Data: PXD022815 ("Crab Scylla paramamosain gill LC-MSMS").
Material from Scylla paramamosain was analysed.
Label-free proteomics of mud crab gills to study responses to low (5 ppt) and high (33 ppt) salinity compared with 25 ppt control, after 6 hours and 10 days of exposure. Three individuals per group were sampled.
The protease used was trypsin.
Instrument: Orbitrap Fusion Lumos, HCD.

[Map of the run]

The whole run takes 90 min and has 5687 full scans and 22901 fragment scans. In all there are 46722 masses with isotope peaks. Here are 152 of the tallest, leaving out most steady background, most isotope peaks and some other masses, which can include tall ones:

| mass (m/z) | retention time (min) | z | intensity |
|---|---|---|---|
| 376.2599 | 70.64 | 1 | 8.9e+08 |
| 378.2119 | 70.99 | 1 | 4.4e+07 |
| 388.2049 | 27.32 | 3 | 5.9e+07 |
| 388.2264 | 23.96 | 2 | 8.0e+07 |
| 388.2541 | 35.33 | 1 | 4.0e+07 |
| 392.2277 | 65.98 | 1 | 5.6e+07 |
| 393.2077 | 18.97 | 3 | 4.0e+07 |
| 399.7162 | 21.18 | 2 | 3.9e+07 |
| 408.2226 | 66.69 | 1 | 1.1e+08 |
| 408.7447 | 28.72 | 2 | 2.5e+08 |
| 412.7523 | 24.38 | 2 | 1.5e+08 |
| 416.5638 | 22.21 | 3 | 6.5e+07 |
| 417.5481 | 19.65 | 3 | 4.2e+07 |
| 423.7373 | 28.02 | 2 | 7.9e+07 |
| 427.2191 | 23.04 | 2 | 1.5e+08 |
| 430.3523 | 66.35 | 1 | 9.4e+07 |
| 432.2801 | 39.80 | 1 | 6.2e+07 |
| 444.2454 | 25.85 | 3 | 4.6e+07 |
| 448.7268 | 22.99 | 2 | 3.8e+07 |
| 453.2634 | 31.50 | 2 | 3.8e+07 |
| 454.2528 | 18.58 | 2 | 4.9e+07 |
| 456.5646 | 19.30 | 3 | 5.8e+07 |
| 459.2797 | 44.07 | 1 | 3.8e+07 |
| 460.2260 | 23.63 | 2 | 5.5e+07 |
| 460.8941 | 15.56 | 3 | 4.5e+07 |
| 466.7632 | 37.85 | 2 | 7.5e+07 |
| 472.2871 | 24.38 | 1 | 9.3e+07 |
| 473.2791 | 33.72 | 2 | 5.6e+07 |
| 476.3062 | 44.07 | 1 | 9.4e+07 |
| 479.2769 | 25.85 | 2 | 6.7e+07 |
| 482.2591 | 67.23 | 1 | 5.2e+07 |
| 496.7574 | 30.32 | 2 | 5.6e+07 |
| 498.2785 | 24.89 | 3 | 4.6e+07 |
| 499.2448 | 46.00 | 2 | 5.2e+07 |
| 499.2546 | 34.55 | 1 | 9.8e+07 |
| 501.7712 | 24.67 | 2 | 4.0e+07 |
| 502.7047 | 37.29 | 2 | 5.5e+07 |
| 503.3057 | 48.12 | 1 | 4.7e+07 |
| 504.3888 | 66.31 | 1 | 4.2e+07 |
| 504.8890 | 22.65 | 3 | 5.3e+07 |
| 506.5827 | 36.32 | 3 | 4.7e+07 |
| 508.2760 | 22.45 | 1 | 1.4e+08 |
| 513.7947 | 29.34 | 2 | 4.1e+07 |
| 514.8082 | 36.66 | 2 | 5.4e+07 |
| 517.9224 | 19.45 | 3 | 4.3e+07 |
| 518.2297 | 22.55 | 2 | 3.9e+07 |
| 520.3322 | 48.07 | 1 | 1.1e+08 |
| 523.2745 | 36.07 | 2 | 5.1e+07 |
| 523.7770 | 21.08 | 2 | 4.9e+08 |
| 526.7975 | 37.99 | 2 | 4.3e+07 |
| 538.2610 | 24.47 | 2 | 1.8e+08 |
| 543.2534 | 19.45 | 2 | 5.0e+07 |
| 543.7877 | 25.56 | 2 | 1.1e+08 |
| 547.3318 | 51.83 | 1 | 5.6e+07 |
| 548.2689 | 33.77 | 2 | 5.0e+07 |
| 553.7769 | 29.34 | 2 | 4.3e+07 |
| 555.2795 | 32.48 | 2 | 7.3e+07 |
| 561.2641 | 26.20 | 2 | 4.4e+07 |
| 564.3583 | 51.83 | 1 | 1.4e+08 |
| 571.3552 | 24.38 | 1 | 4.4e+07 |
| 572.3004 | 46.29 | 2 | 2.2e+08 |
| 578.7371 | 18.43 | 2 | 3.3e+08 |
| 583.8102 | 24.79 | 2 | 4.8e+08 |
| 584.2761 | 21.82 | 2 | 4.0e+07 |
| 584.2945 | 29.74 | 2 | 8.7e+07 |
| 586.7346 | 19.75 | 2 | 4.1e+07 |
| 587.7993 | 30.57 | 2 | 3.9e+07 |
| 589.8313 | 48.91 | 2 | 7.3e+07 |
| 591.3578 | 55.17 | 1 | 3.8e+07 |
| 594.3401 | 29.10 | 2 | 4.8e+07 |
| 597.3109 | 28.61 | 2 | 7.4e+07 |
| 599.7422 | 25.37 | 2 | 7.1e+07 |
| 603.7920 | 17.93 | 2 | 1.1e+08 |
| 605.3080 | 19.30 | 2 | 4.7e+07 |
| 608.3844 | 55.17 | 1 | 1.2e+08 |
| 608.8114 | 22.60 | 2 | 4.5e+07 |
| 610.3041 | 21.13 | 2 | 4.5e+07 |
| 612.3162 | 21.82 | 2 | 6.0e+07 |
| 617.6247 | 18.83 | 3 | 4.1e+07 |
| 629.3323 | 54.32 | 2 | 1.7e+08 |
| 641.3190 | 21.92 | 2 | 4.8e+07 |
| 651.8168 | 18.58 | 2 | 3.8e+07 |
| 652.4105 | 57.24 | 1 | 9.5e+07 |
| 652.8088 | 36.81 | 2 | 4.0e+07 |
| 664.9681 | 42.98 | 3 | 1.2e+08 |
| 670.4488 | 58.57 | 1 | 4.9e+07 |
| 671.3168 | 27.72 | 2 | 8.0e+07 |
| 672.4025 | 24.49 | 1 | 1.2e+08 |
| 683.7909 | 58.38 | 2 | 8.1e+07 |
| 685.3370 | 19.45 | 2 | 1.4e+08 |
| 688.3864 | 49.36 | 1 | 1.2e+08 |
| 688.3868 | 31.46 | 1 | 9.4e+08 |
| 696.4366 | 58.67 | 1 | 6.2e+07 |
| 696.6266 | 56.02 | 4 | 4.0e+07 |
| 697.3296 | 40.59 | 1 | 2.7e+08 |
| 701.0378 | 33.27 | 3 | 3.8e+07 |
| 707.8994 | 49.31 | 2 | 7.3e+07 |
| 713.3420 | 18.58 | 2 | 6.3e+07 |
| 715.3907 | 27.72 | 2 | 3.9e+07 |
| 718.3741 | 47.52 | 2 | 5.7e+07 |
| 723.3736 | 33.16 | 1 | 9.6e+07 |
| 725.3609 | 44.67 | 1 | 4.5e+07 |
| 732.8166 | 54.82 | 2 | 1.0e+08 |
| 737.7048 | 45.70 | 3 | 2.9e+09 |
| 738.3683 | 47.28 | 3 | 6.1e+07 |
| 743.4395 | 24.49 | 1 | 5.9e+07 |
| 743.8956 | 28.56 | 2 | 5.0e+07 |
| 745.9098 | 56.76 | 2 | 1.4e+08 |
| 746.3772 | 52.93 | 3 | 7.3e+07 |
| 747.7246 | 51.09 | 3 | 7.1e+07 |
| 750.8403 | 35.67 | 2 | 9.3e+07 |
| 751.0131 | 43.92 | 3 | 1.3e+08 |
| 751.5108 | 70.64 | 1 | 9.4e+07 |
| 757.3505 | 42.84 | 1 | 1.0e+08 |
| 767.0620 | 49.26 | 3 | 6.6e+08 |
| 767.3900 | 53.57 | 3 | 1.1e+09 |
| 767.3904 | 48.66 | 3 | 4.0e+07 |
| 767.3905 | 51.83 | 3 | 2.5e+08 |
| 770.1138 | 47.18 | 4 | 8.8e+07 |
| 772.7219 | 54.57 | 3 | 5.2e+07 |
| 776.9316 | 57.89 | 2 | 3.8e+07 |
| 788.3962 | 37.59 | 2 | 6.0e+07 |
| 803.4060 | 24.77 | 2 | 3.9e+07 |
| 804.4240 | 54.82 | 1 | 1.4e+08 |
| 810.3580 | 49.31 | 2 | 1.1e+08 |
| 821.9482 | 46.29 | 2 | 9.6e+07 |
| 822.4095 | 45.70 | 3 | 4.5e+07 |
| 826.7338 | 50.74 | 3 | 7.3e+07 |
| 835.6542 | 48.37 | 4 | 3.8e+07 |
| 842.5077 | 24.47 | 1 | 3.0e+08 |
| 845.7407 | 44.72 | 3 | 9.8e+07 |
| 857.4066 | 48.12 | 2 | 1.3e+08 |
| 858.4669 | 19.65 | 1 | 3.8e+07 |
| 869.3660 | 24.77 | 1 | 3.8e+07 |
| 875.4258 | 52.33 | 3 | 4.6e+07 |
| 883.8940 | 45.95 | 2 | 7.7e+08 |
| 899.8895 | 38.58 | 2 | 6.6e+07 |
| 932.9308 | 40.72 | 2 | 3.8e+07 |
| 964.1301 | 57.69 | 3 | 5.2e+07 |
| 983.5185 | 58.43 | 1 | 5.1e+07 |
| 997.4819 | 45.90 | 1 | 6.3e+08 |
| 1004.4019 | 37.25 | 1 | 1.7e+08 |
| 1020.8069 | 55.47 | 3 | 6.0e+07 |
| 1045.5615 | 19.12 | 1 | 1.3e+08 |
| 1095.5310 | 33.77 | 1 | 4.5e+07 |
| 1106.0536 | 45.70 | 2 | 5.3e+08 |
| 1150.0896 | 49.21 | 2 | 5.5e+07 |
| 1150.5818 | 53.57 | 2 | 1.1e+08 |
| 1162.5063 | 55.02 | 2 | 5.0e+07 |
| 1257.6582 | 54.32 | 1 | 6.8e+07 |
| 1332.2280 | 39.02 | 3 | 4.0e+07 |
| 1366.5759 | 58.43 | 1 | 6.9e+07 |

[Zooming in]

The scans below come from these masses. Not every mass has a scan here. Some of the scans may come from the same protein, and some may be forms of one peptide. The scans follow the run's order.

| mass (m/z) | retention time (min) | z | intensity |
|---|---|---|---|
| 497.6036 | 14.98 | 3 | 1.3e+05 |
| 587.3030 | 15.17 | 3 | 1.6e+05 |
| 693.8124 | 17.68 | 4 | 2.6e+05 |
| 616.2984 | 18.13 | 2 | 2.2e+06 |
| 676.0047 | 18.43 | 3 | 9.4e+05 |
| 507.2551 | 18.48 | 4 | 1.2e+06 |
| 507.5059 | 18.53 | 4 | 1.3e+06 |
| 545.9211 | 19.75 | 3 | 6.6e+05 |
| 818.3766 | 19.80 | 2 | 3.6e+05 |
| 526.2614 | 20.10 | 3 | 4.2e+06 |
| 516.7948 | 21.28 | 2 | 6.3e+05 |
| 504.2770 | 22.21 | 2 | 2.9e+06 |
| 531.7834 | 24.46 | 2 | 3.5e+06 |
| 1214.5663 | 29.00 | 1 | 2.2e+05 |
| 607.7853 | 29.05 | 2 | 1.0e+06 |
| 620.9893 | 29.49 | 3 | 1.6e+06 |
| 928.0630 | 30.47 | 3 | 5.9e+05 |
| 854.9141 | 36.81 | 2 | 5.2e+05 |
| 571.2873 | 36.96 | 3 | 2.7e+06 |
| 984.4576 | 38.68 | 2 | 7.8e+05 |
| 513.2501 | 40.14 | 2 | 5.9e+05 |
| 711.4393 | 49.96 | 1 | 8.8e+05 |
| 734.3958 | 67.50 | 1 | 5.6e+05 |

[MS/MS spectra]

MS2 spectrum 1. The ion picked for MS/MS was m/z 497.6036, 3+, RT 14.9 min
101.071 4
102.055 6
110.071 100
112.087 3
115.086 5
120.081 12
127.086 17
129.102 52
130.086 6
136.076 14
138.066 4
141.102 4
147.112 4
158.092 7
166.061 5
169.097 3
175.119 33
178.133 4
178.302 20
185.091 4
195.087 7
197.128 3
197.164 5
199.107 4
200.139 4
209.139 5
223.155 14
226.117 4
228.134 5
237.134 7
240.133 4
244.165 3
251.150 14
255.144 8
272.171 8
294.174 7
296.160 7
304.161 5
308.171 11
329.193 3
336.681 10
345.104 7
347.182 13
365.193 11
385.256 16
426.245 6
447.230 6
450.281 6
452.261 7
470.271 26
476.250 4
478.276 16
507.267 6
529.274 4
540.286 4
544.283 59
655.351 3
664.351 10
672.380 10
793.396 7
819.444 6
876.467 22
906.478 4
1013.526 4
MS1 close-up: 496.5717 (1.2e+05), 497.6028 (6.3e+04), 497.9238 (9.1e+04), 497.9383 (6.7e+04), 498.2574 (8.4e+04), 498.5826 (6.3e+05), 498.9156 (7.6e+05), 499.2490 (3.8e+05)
Call: HLNLHGFKPSQGR
Certainty: 0.99
Peaks accounted for:
101.071 → imm. Q
110.071 → imm. H
112.087 → imm. R-17
120.081 → imm. F
158.092 → y1-17
175.119 → y1
185.091 → int. PS
195.087 → int. HG
200.139 → int. LN-28
223.155 → a2
228.134 → int. LN
251.150 → b2
308.171 → b5^2
336.681 → b6^2
347.182 → b3-18
365.193 → b3
447.230 → y4
450.281 → a4
478.276 → b4
507.267 → y9^2
544.283 → y5
655.351 → y6-17
672.380 → y6
819.444 → y7
876.467 → y8
1013.526 → y9

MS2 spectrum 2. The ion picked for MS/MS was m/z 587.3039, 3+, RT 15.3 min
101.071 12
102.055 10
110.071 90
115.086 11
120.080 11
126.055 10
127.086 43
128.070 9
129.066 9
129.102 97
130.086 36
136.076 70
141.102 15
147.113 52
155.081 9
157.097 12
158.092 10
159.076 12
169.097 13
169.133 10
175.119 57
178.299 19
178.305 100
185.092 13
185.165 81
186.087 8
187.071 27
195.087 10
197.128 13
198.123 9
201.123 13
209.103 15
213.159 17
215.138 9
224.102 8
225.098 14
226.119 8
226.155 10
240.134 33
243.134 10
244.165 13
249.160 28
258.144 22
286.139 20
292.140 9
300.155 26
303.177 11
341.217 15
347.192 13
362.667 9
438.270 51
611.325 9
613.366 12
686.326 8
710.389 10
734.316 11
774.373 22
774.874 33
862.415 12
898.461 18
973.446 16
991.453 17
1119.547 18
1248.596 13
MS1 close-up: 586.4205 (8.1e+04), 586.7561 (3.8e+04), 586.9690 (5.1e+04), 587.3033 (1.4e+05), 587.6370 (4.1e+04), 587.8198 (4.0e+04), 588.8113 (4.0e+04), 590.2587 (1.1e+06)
Call: IVGEIEKEKEEEAEK
Certainty: 0.99
Peaks accounted for:
102.055 → imm. E
129.102 → y1-18
130.086 → y1-17
147.113 → y1
185.165 → a2
213.159 → b2
258.144 → y2-18
286.139 → int. VGE
300.155 → int. GEI
347.192 → y3
734.316 → y6
774.373 → y13^2
774.874 → y13^2+i
862.415 → y7
973.446 → y8-18
991.453 → y8
1119.547 → y9
1248.596 → y10

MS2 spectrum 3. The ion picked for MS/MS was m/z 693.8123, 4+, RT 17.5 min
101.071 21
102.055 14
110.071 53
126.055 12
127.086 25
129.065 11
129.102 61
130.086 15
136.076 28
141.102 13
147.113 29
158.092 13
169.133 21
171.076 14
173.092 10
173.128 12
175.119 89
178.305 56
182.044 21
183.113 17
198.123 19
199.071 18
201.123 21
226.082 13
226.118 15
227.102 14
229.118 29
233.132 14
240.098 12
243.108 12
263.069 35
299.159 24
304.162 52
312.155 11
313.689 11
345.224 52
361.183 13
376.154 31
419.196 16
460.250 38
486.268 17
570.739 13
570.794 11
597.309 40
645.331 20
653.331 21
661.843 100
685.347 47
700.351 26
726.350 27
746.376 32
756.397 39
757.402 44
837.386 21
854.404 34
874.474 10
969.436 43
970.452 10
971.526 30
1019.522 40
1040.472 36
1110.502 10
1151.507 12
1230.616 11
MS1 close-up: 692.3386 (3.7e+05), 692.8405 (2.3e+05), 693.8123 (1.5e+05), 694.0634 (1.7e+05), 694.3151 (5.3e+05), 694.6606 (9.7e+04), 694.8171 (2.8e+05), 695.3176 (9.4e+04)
Call: LDM[Oxidation]LEQSRPEM[Oxidation]QNQADQEHDAVR
Certainty: 0.99
Peaks accounted for:
101.071 → imm. Q
102.055 → imm. E
110.071 → imm. H
158.092 → y1-17
175.119 → y1
201.123 → a2
229.118 → b2
299.159 → y5^2
312.155 → b3-64
345.224 → y3
376.154 → b3
419.196 → y7-17^2
460.250 → y4
597.309 → y5
726.350 → y6
837.386 → y7-17
854.404 → y7
969.436 → y8
1040.472 → y9
1151.507 → y10-17

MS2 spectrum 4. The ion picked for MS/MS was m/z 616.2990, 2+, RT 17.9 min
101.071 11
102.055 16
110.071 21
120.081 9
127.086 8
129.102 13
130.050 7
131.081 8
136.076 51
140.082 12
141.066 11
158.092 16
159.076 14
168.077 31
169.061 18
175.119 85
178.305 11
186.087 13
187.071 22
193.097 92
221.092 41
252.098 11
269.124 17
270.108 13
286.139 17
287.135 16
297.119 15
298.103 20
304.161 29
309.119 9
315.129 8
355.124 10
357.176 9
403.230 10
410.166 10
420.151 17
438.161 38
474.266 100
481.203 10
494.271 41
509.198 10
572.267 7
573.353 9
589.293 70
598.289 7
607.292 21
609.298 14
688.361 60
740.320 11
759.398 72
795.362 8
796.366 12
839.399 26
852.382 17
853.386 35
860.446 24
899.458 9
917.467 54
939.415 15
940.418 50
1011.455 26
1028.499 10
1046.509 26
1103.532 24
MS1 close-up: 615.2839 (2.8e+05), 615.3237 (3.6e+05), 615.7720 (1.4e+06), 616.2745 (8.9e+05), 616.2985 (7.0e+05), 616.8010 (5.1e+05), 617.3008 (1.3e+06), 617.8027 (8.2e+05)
Call: QGEGTAVDAVER
Certainty: 0.99
Peaks accounted for:
101.071 → a1
102.055 → imm. E
131.081 → int. GT-28
141.066 → int. GT-18
158.092 → a2
159.076 → int. GT
168.077 → b2-18
169.061 → b2-17
175.119 → y1
186.087 → b2
187.071 → int. GE
286.139 → int. AVD
287.135 → a3
297.119 → b3-18
298.103 → b3-17
304.161 → y2
315.129 → b3
355.124 → b4-17
357.176 → int. AVDA
403.230 → y3
474.266 → y4
572.267 → y5-17
589.293 → y5
607.292 → prec-18^2
688.361 → y6
740.320 → b8-18
759.398 → y7
860.446 → y8
899.458 → y9-18
917.467 → y9
1028.499 → y10-18
1046.509 → y10
1103.532 → y11
Probable second peptide in the scan: GYASGGEDGYVR, 2+, precursor 615.77. Ions: b2 221.092, y4 494.271, y5 609.298, y7 795.362, y8 852.382, y9 939.415

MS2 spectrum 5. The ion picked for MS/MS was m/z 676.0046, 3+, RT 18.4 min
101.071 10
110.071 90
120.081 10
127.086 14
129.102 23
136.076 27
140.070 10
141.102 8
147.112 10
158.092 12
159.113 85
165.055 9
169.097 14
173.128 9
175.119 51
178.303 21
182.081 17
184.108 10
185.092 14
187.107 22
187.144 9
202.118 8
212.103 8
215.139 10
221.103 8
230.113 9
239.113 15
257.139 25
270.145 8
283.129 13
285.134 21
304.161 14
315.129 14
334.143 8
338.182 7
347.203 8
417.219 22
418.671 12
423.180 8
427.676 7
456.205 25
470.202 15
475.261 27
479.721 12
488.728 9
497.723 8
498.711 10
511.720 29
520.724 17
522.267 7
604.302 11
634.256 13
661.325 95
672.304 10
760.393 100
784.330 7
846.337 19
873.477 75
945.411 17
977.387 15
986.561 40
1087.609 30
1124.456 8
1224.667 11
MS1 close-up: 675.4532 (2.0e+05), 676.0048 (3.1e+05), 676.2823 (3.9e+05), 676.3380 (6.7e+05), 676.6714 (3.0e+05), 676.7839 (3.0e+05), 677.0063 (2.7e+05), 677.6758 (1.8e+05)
Call: SVM[Oxidation]EHTTHTLLVGEQATR
Certainty: 0.99
Peaks accounted for:
101.071 → imm. Q
110.071 → imm. H
158.092 → y1-17
159.113 → a2
169.097 → b2-18
175.119 → y1
187.107 → b2
187.144 → int. TL-28
215.139 → int. TL
221.103 → int. HT-18
239.113 → int. HT
270.145 → b3-64
315.129 → int. GEQ
334.143 → b3
347.203 → y3
470.202 → b8^2
475.261 → y4
511.720 → b9-18^2
520.724 → b9^2
604.302 → y5
661.325 → y6
760.393 → y7
784.330 → b7-18
873.477 → y8
986.561 → y9
1087.609 → y10
1224.667 → y11

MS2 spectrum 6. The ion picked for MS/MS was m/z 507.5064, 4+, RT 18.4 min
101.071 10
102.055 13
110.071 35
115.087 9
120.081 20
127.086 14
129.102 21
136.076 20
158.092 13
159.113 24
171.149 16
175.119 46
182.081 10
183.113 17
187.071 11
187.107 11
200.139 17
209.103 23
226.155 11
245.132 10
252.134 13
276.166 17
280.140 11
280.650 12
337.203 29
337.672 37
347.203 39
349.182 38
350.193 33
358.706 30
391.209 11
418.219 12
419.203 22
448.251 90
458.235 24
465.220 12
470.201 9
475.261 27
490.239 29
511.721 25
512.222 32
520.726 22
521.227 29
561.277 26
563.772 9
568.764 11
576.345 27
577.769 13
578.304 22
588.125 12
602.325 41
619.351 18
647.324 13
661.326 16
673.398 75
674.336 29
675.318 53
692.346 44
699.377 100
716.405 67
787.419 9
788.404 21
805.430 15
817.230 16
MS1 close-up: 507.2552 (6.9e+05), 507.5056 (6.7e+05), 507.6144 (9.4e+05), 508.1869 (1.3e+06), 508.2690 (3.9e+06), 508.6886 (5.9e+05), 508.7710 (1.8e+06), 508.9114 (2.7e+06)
Call: SVM[Oxidation]EHTTHTLLVGEQATR isolated at M+1
Certainty: 0.90
Peaks accounted for:
101.071 → imm. Q
102.055 → imm. E
110.071 → imm. H
158.092 → y1-17
159.113 → a2
175.119 → y1
187.107 → b2
276.166 → y2
347.203 → y3
458.235 → y4-17
470.201 → b8^2
475.261 → y4
511.721 → b9-18^2
512.222 → b9-18^2+i
520.726 → b9^2
521.227 → b9^2+i
661.326 → y6
674.336 → b12-18^2

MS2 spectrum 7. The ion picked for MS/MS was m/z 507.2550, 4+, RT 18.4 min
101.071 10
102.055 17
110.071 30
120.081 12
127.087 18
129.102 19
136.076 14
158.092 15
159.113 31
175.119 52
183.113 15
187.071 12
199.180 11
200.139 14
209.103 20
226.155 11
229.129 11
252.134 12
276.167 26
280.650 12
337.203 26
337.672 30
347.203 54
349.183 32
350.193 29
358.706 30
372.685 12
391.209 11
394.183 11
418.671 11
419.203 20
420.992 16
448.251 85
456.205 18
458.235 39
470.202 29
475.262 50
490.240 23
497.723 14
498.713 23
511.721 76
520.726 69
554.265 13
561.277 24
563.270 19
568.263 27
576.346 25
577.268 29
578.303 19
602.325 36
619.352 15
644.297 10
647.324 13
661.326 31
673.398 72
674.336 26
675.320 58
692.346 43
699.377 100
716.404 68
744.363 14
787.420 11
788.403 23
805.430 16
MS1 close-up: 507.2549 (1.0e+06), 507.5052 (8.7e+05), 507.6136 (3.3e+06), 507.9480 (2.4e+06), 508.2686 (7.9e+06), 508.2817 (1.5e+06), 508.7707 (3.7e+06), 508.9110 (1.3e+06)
Same neutral mass as scan 5, at another charge and at about the same time. Recurring here: scan 5's b8^2, b9^2, y1, y3, y4 and y6.
Call: SVM[Oxidation]EHTTHTLLVGEQATR
Certainty: 0.90
Peaks accounted for:
101.071 → imm. Q
102.055 → imm. E
110.071 → imm. H
158.092 → y1-17
159.113 → a2
175.119 → y1
229.129 → y4-18^2
276.167 → y2
347.203 → y3
458.235 → y4-17
470.202 → b8^2
475.262 → y4
511.721 → b9-18^2
520.726 → b9^2
568.263 → b10-18^2
577.268 → b10^2
644.297 → y6-17
661.326 → y6
674.336 → b12-18^2

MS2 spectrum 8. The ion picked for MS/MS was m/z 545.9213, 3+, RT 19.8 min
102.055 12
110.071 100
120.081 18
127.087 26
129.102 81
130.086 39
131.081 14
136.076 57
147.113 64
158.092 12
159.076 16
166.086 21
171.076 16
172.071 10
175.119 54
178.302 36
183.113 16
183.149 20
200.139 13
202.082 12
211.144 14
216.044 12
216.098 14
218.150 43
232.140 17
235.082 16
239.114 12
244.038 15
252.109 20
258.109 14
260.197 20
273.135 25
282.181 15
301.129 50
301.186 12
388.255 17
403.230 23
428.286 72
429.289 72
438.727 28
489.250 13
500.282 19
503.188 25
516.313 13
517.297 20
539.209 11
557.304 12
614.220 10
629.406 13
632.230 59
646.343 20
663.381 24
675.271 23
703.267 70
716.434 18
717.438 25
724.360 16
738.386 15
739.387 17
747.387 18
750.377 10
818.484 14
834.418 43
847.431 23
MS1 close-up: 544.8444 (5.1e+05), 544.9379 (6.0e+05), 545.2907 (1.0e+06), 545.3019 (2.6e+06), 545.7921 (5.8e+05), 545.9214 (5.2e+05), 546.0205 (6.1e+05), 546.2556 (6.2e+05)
Call: HYSDEAVSTEEGAIK
Certainty: 0.99
Peaks accounted for:
102.055 → imm. E
110.071 → imm. H
129.102 → y1-18
130.086 → y1-17
136.076 → imm. Y
147.113 → y1
258.109 → int. EGA
260.197 → y2
273.135 → a2
301.129 → b2
388.255 → y4
503.188 → b4
517.297 → y5
614.220 → b5-18
632.230 → b5
646.343 → y6
675.271 → a6
703.267 → b6
747.387 → y7
834.418 → y8

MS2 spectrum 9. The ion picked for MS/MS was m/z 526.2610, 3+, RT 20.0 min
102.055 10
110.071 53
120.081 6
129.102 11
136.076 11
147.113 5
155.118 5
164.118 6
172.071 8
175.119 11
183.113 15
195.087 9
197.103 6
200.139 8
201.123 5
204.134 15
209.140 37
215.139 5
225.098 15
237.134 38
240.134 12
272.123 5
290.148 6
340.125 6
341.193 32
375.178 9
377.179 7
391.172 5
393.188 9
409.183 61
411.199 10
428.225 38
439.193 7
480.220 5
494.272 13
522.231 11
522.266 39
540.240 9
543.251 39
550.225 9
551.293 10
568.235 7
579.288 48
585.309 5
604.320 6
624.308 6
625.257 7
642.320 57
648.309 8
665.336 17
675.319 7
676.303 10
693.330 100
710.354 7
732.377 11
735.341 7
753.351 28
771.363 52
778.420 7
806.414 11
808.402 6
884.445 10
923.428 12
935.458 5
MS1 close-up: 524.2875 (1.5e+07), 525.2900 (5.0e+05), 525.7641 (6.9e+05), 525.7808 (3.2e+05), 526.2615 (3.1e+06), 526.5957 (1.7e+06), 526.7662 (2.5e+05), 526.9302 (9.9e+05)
Call: HVGDLGNIEVDSHGK
Certainty: 0.99
Peaks accounted for:
102.055 → imm. E
110.071 → imm. H
129.102 → y1-18
147.113 → y1
172.071 → int. GN
195.087 → int. HG
197.103 → int. SH-28
204.134 → y2
209.140 → a2
225.098 → int. SH
237.134 → b2
272.123 → int. VGD
290.148 → b6^2
340.125 → int. DSH
341.193 → y3
377.179 → y7-18^2
391.172 → b4-18
409.183 → b4
411.199 → y4-17
428.225 → y4
439.193 → int. VDSH
494.272 → a5
522.266 → b5
543.251 → y5
551.293 → a6
579.288 → b6
624.308 → y6-18
642.320 → y6
665.336 → a7
675.319 → b7-18
676.303 → b7-17
693.330 → b7
753.351 → y7-18
771.363 → y7
778.420 → a8
806.414 → b8
884.445 → y8
935.458 → b9

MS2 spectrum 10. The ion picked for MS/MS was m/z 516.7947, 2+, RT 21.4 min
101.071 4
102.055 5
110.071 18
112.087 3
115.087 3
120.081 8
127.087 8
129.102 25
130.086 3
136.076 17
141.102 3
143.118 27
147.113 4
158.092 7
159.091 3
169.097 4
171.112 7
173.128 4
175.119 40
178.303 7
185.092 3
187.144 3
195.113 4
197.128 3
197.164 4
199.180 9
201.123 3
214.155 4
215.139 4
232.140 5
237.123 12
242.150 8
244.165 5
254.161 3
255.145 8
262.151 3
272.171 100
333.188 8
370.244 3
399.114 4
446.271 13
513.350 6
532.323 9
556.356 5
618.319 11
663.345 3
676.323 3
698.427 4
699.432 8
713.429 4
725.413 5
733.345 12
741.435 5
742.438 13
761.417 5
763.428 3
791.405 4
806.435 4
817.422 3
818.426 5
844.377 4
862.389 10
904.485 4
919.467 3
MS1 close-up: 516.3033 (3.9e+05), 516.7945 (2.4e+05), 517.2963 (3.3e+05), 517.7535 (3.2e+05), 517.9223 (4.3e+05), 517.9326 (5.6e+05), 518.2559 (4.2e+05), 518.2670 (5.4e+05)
Call: KLQLYDPR
Certainty: 0.98
Peaks accounted for:
101.071 → imm. Q
112.087 → imm. R-17
136.076 → imm. Y
158.092 → y1-17
175.119 → y1
254.161 → y2-18
255.145 → y2-17
272.171 → y2
370.244 → b3
663.345 → y5
761.417 → b6
791.405 → y6
904.485 → y7

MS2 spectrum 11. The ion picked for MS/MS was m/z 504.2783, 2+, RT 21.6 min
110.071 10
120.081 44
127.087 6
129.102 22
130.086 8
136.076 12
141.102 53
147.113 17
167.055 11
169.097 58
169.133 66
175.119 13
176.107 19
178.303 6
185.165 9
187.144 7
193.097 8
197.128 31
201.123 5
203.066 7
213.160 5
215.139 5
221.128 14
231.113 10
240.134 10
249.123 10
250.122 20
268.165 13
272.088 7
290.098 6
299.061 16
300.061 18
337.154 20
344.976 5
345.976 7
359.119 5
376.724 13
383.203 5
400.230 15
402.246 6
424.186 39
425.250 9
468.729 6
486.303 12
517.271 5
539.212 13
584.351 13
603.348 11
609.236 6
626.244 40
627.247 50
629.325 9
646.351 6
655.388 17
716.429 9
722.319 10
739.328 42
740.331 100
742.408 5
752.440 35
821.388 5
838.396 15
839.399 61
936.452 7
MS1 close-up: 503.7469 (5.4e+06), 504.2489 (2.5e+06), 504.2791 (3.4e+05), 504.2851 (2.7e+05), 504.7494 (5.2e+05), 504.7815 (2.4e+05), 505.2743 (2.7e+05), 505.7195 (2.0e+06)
Call: FTLAEQK[Carbamyl]K
Certainty: 0.40
Peaks accounted for:
120.081 → imm. F
129.102 → y1-18
130.086 → y1-17
147.113 → y1
221.128 → a2
231.113 → b2-18
249.123 → b2
629.325 → y5-17
646.351 → y5
742.408 → y6-17

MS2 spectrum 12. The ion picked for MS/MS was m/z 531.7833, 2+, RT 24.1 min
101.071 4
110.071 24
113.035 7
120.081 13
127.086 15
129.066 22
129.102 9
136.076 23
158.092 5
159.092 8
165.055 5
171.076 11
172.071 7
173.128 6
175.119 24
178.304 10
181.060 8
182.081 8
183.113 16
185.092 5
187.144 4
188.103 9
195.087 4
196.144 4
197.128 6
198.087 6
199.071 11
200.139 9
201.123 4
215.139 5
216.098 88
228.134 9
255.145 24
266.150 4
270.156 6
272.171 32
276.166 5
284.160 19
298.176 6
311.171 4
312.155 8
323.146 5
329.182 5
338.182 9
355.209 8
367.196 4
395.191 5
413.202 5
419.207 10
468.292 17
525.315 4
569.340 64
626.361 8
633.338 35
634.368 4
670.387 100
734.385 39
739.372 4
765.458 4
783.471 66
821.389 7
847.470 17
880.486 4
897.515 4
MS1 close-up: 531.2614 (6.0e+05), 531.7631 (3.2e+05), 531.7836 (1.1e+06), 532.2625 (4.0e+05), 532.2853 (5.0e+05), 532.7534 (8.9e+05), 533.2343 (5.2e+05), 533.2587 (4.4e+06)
Call: TNLTTLM[Oxidation]PR
Certainty: 0.99
Peaks accounted for:
158.092 → y1-17
175.119 → y1
188.103 → a2
198.087 → b2-18
199.071 → b2-17
216.098 → b2
255.145 → y2-17
272.171 → y2
311.171 → b3-18
312.155 → b3-17
329.182 → b3
355.209 → y3-64
413.202 → b4-17
419.207 → y3
468.292 → y4-64
569.340 → y5-64
633.338 → y5
670.387 → y6-64
734.385 → y6
783.471 → y7-64
847.470 → y7
897.515 → y8-64

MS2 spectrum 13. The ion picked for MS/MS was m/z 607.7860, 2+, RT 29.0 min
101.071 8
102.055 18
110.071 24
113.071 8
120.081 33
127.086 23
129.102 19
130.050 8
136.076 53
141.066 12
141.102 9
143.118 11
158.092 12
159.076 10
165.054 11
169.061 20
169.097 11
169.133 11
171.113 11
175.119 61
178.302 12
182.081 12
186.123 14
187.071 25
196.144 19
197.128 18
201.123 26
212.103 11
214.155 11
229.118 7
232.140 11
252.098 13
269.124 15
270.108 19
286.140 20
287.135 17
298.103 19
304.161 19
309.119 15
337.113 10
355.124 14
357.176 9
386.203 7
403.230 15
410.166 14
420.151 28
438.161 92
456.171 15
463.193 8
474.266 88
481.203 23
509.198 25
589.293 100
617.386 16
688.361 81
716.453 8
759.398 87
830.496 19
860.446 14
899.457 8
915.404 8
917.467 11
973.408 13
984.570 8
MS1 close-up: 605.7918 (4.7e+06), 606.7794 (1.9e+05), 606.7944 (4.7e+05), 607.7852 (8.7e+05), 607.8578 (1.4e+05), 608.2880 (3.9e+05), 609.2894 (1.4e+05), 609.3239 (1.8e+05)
Against scan 4, the neutral mass is about 17.03 Da lighter. Recurring here: that scan's y2, y3, y4, y5, y6, y7, y8 and y9. Shifted by that mass: scan 4's b2 to 169.061, b3 to 298.103.
Call: [Gln->pyro-Glu]-QGEGTAVDAVER
Certainty: 0.99
Peaks accounted for:
101.071 → imm. Q
102.055 → imm. E
141.066 → a2
143.118 → int. AV-28
158.092 → y1-17
159.076 → int. GT
169.061 → b2
171.113 → int. AV
175.119 → y1
187.071 → int. GE
201.123 → int. VE-28
229.118 → int. VE
270.108 → a3
286.140 → int. AVD
287.135 → y2-17
298.103 → b3
304.161 → y2
337.113 → b4-18
355.124 → b4
357.176 → int. AVDA
386.203 → y3-17
403.230 → y3
438.161 → b5-18
456.171 → b5
474.266 → y4
509.198 → b6-18
589.293 → y5
688.361 → y6
759.398 → y7
860.446 → y8
899.457 → y9-18
917.467 → y9

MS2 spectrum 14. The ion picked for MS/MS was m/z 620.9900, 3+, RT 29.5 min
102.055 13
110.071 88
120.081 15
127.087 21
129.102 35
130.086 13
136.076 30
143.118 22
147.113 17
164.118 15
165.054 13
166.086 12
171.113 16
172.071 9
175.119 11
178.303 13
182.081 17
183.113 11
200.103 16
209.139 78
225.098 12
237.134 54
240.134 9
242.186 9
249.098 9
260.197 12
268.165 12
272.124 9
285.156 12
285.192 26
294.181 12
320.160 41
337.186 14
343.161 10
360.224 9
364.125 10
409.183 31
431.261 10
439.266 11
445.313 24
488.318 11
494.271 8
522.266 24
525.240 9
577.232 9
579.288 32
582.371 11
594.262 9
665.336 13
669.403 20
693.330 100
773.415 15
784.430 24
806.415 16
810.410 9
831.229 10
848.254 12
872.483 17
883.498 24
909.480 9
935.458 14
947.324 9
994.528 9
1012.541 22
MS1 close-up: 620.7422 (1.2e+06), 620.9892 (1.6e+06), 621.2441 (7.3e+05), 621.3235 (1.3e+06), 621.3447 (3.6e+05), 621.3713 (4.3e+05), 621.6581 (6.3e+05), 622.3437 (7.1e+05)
Call: none found

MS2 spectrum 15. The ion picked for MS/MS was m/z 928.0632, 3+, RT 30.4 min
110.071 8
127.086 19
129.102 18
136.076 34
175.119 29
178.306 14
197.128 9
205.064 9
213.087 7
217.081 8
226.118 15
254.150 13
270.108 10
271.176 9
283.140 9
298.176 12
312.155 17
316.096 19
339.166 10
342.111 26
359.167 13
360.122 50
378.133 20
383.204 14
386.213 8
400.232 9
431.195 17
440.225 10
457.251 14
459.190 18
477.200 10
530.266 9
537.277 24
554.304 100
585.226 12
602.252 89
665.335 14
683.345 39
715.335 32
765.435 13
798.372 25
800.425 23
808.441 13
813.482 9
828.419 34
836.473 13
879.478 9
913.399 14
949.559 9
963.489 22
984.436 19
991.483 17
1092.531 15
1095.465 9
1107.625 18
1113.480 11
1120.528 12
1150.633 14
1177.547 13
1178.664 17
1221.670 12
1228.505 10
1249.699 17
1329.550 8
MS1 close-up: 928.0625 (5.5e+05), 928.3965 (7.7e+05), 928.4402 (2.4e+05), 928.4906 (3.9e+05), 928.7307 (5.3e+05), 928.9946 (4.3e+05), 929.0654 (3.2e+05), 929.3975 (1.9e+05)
Call: SDRQDILYEGM[Oxidation]ETDEADDEPGPQR
Certainty: 0.99
Peaks accounted for:
136.076 → imm. Y
175.119 → y1
205.064 → int. GM[Oxidation]
217.081 → int. TD
226.118 → int. PQ
283.140 → int. GPQ
359.167 → b3
360.122 → int. M[Oxidation]ET-18
378.133 → int. M[Oxidation]ET
383.204 → y3-17
400.232 → y3
440.225 → y4-17
457.251 → y4
537.277 → y5-17
554.304 → y5
585.226 → b5-17
602.252 → b5
665.335 → y6-18
683.345 → y6
715.335 → b6
798.372 → y7
800.425 → a7
828.419 → b7
913.399 → y8
963.489 → a8
984.436 → y9
991.483 → b8
1092.531 → a9
1095.465 → y10-18
1113.480 → y10
1120.528 → b9
1177.547 → b10
1228.505 → y11
1329.550 → y12

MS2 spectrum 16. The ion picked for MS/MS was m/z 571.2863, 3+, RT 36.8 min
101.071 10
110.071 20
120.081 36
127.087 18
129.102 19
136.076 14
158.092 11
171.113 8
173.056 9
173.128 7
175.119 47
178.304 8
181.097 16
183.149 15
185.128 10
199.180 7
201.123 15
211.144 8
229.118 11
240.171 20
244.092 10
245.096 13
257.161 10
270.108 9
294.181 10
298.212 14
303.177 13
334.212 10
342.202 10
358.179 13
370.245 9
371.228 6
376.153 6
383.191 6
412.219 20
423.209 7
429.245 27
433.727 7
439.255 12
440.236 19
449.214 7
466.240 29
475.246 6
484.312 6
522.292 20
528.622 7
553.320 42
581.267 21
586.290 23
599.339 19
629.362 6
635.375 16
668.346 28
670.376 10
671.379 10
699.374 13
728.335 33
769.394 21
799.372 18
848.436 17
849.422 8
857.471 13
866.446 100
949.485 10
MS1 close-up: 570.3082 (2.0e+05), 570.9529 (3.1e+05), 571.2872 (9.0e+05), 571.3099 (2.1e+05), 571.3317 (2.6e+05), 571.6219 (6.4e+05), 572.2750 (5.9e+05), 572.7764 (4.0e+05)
Call: M[Oxidation]PILDIM[Oxidation]PTDIHQR
Certainty: 0.99
Peaks accounted for:
101.071 → imm. Q
110.071 → imm. H
158.092 → y1-17
175.119 → y1
181.097 → b2-64
245.096 → b2
294.181 → b3-64
303.177 → y2
342.202 → int. ILD
358.179 → b3
376.153 → int. DIM[Oxidation]
423.209 → y3-17
433.727 → y7^2
439.255 → int. PILD
440.236 → y3
522.292 → b5-64
553.320 → y4
586.290 → b5
635.375 → b6-64
668.346 → y5
671.379 → a6
699.374 → b6
769.394 → y6
848.436 → y7-18
849.422 → y7-17
866.446 → y7
949.485 → y8-64

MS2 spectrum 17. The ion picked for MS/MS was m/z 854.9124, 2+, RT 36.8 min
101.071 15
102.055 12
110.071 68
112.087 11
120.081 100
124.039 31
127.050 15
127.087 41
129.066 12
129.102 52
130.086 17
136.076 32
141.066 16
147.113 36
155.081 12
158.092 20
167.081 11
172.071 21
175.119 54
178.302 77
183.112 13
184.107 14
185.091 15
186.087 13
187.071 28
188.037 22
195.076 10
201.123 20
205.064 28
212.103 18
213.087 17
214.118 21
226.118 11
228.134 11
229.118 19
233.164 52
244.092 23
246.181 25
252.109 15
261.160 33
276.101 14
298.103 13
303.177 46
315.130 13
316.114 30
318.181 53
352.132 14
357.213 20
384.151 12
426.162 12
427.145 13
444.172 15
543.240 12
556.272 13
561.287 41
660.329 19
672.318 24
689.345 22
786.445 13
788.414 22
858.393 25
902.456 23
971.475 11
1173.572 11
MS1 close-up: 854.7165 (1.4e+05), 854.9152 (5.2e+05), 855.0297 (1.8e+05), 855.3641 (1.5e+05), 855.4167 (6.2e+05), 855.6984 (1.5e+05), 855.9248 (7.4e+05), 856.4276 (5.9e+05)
Call: LFGM[Oxidation]AGDVNVQGEEVK
Certainty: 0.99
Peaks accounted for:
101.071 → imm. Q
102.055 → imm. E
120.081 → imm. F
129.102 → y1-18
130.086 → y1-17
147.113 → y1
233.164 → a2
244.092 → int. AGD
246.181 → y2
261.160 → b2
276.101 → int. GM[Oxidation]A
298.103 → int. GEE-18
315.130 → int. QGE
316.114 → int. GEE
318.181 → b3
352.132 → int. FGM[Oxidation]
357.213 → y3-18
444.172 → int. QGEE
561.287 → y5
672.318 → y6-17
689.345 → y6
788.414 → y7
902.456 → y8
1173.572 → y11

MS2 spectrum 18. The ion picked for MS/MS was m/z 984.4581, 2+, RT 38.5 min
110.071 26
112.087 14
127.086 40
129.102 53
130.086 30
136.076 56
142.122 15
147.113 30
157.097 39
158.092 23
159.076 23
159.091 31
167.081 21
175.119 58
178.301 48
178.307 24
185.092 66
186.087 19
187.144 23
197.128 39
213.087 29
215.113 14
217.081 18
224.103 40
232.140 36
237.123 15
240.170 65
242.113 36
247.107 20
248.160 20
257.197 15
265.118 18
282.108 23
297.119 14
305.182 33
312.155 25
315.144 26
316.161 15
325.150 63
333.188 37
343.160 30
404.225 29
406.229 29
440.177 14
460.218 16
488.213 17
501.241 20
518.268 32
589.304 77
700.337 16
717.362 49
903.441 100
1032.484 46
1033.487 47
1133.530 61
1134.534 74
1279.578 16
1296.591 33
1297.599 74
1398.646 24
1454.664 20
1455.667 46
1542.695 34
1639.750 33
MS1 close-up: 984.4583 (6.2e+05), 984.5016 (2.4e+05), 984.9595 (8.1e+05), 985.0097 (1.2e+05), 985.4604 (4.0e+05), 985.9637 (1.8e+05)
Call: LTDPSGTYTEWQANATGR
Certainty: 0.99
Peaks accounted for:
112.087 → imm. R-17
136.076 → imm. Y
158.092 → y1-17
159.091 → imm. W
175.119 → y1
187.144 → a2
197.128 → b2-18
215.113 → y2-17
224.103 → int. PSG-18
232.140 → y2
242.113 → int. PSG
312.155 → b3-18
316.161 → y3-17
333.188 → y3
343.160 → int. PSGT
404.225 → y4
501.241 → y5-17
518.268 → y5
589.304 → y6
700.337 → y7-17
717.362 → y7
903.441 → y8
1032.484 → y9
1033.487 → y9+i
1133.530 → y10
1134.534 → y10+i
1279.578 → y11-17
1296.591 → y11
1454.664 → y13

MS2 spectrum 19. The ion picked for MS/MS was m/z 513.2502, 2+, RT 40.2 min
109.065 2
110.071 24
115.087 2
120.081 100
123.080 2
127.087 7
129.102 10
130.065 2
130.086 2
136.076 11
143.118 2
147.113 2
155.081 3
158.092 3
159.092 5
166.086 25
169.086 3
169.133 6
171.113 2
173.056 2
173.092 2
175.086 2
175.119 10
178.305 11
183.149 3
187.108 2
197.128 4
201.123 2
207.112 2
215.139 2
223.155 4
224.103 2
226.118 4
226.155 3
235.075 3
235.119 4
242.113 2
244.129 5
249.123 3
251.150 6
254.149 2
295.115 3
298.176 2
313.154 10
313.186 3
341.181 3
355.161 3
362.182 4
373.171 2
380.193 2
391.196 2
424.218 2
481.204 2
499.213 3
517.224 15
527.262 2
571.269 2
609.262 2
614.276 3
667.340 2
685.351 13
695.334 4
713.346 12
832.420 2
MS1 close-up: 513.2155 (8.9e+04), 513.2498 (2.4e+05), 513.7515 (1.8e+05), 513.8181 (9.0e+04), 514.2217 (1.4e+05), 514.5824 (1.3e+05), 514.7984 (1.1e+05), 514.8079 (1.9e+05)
Call: KDESGPVFF
Certainty: 0.99
Peaks accounted for:
120.081 → imm. F
127.087 → int. GP-28
155.081 → int. GP
166.086 → y1
169.133 → int. PV-28
197.128 → int. PV
224.103 → int. SGP-18
226.118 → b2-18
242.113 → int. SGP
244.129 → b2
254.149 → int. GPV
313.154 → y2
341.181 → int. SGPV
355.161 → b3-18
373.171 → b3
499.213 → b5-18
517.224 → b5
614.276 → b6
685.351 → a7
695.334 → b7-18
713.346 → b7

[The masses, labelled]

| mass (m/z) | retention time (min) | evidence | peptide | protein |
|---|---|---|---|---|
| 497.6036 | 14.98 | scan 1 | HLNLHGFKPSQGR | Superoxide dismutase (A0AAW0UQL7) |
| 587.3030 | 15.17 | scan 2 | IVGEIEKEKEEEAEK | Proteasome subunit alpha type (A0AAW0USB6) |
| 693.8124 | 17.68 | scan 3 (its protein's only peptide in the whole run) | LDM[Oxidation]LEQSRPEM[Oxidation]QNQADQEHDAVR | C-type lectin domain-containing protein (A0AAW0TM25) (rests on one peptide) |
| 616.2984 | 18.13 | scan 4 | QGEGTAVDAVER | N(4)-(beta-N-acetylglucosaminyl)-L-asparaginase (A0AAW0TFI1) |
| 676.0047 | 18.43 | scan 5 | SVM[Oxidation]EHTTHTLLVGEQATR | N(4)-(beta-N-acetylglucosaminyl)-L-asparaginase (A0AAW0TFI1) |
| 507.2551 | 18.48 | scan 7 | SVM[Oxidation]EHTTHTLLVGEQATR | N(4)-(beta-N-acetylglucosaminyl)-L-asparaginase (A0AAW0TFI1) |
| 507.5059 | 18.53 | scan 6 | SVM[Oxidation]EHTTHTLLVGEQATR isolated at M+1 | N(4)-(beta-N-acetylglucosaminyl)-L-asparaginase (A0AAW0TFI1) |
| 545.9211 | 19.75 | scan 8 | HYSDEAVSTEEGAIK | Proteasome subunit alpha type (A0AAW0USB6) |
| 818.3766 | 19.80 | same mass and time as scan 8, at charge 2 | HYSDEAVSTEEGAIK | Proteasome subunit alpha type (A0AAW0USB6) |
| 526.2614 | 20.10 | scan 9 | HVGDLGNIEVDSHGK | Superoxide dismutase (A0AAW0UQL7) |
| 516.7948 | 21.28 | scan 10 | KLQLYDPR | GOLD domain-containing protein (A0AAW0UC39) |
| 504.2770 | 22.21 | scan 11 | FTLAEQK[Carbamyl]K (only a guess) | FBP, if the peptide is right |
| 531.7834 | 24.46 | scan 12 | TNLTTLM[Oxidation]PR | Inositol-1-monophosphatase (A0AAW0SCN7) |
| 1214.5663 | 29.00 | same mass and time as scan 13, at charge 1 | [Gln->pyro-Glu]-QGEGTAVDAVER | N(4)-(beta-N-acetylglucosaminyl)-L-asparaginase (A0AAW0TFI1) |
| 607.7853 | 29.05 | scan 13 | [Gln->pyro-Glu]-QGEGTAVDAVER | N(4)-(beta-N-acetylglucosaminyl)-L-asparaginase (A0AAW0TFI1) |
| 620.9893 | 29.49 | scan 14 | unknown | - |
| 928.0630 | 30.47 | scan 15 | SDRQDILYEGM[Oxidation]ETDEADDEPGPQR | RNA-binding protein 8A (A0AAW0V6V1) |
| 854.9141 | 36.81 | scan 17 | LFGM[Oxidation]AGDVNVQGEEVK | FBP |
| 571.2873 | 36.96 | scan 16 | M[Oxidation]PILDIM[Oxidation]PTDIHQR | FBP |
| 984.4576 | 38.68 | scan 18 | LTDPSGTYTEWQANATGR | Proteasome subunit alpha type (A0AAW0USB6) |
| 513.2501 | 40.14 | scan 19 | KDESGPVFF | Superoxide dismutase (A0AAW0UQL7) |
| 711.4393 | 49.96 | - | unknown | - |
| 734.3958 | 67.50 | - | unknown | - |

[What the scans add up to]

- Scans 1, 9 and 19: 3 peptides of Superoxide dismutase (O3P69_002814, A0AAW0UQL7). These scans cover residues 688-709 and 748-762 of its 840 residues.
- Scans 2, 8 and 18: 3 peptides of Proteasome subunit alpha type (O3P69_001052, A0AAW0USB6). These scans cover residues 149-166, 178-192 and 231-245 of its 250 residues.
- Scans 4, 5, 6, 7 and 13: 2 peptides of N(4)-(beta-N-acetylglucosaminyl)-L-asparaginase (O3P69_010839, A0AAW0TFI1). These scans cover residues 59-70 and 128-145 of its 358 residues.
- Scans 16 and 17: 2 peptides of Fructose-1,6-bisphosphatase isozyme 2 (FBP, A0A5B9RF27). These scans cover residues 59-74 and 299-312 of its 335 residues. Scan 11 may belong here too.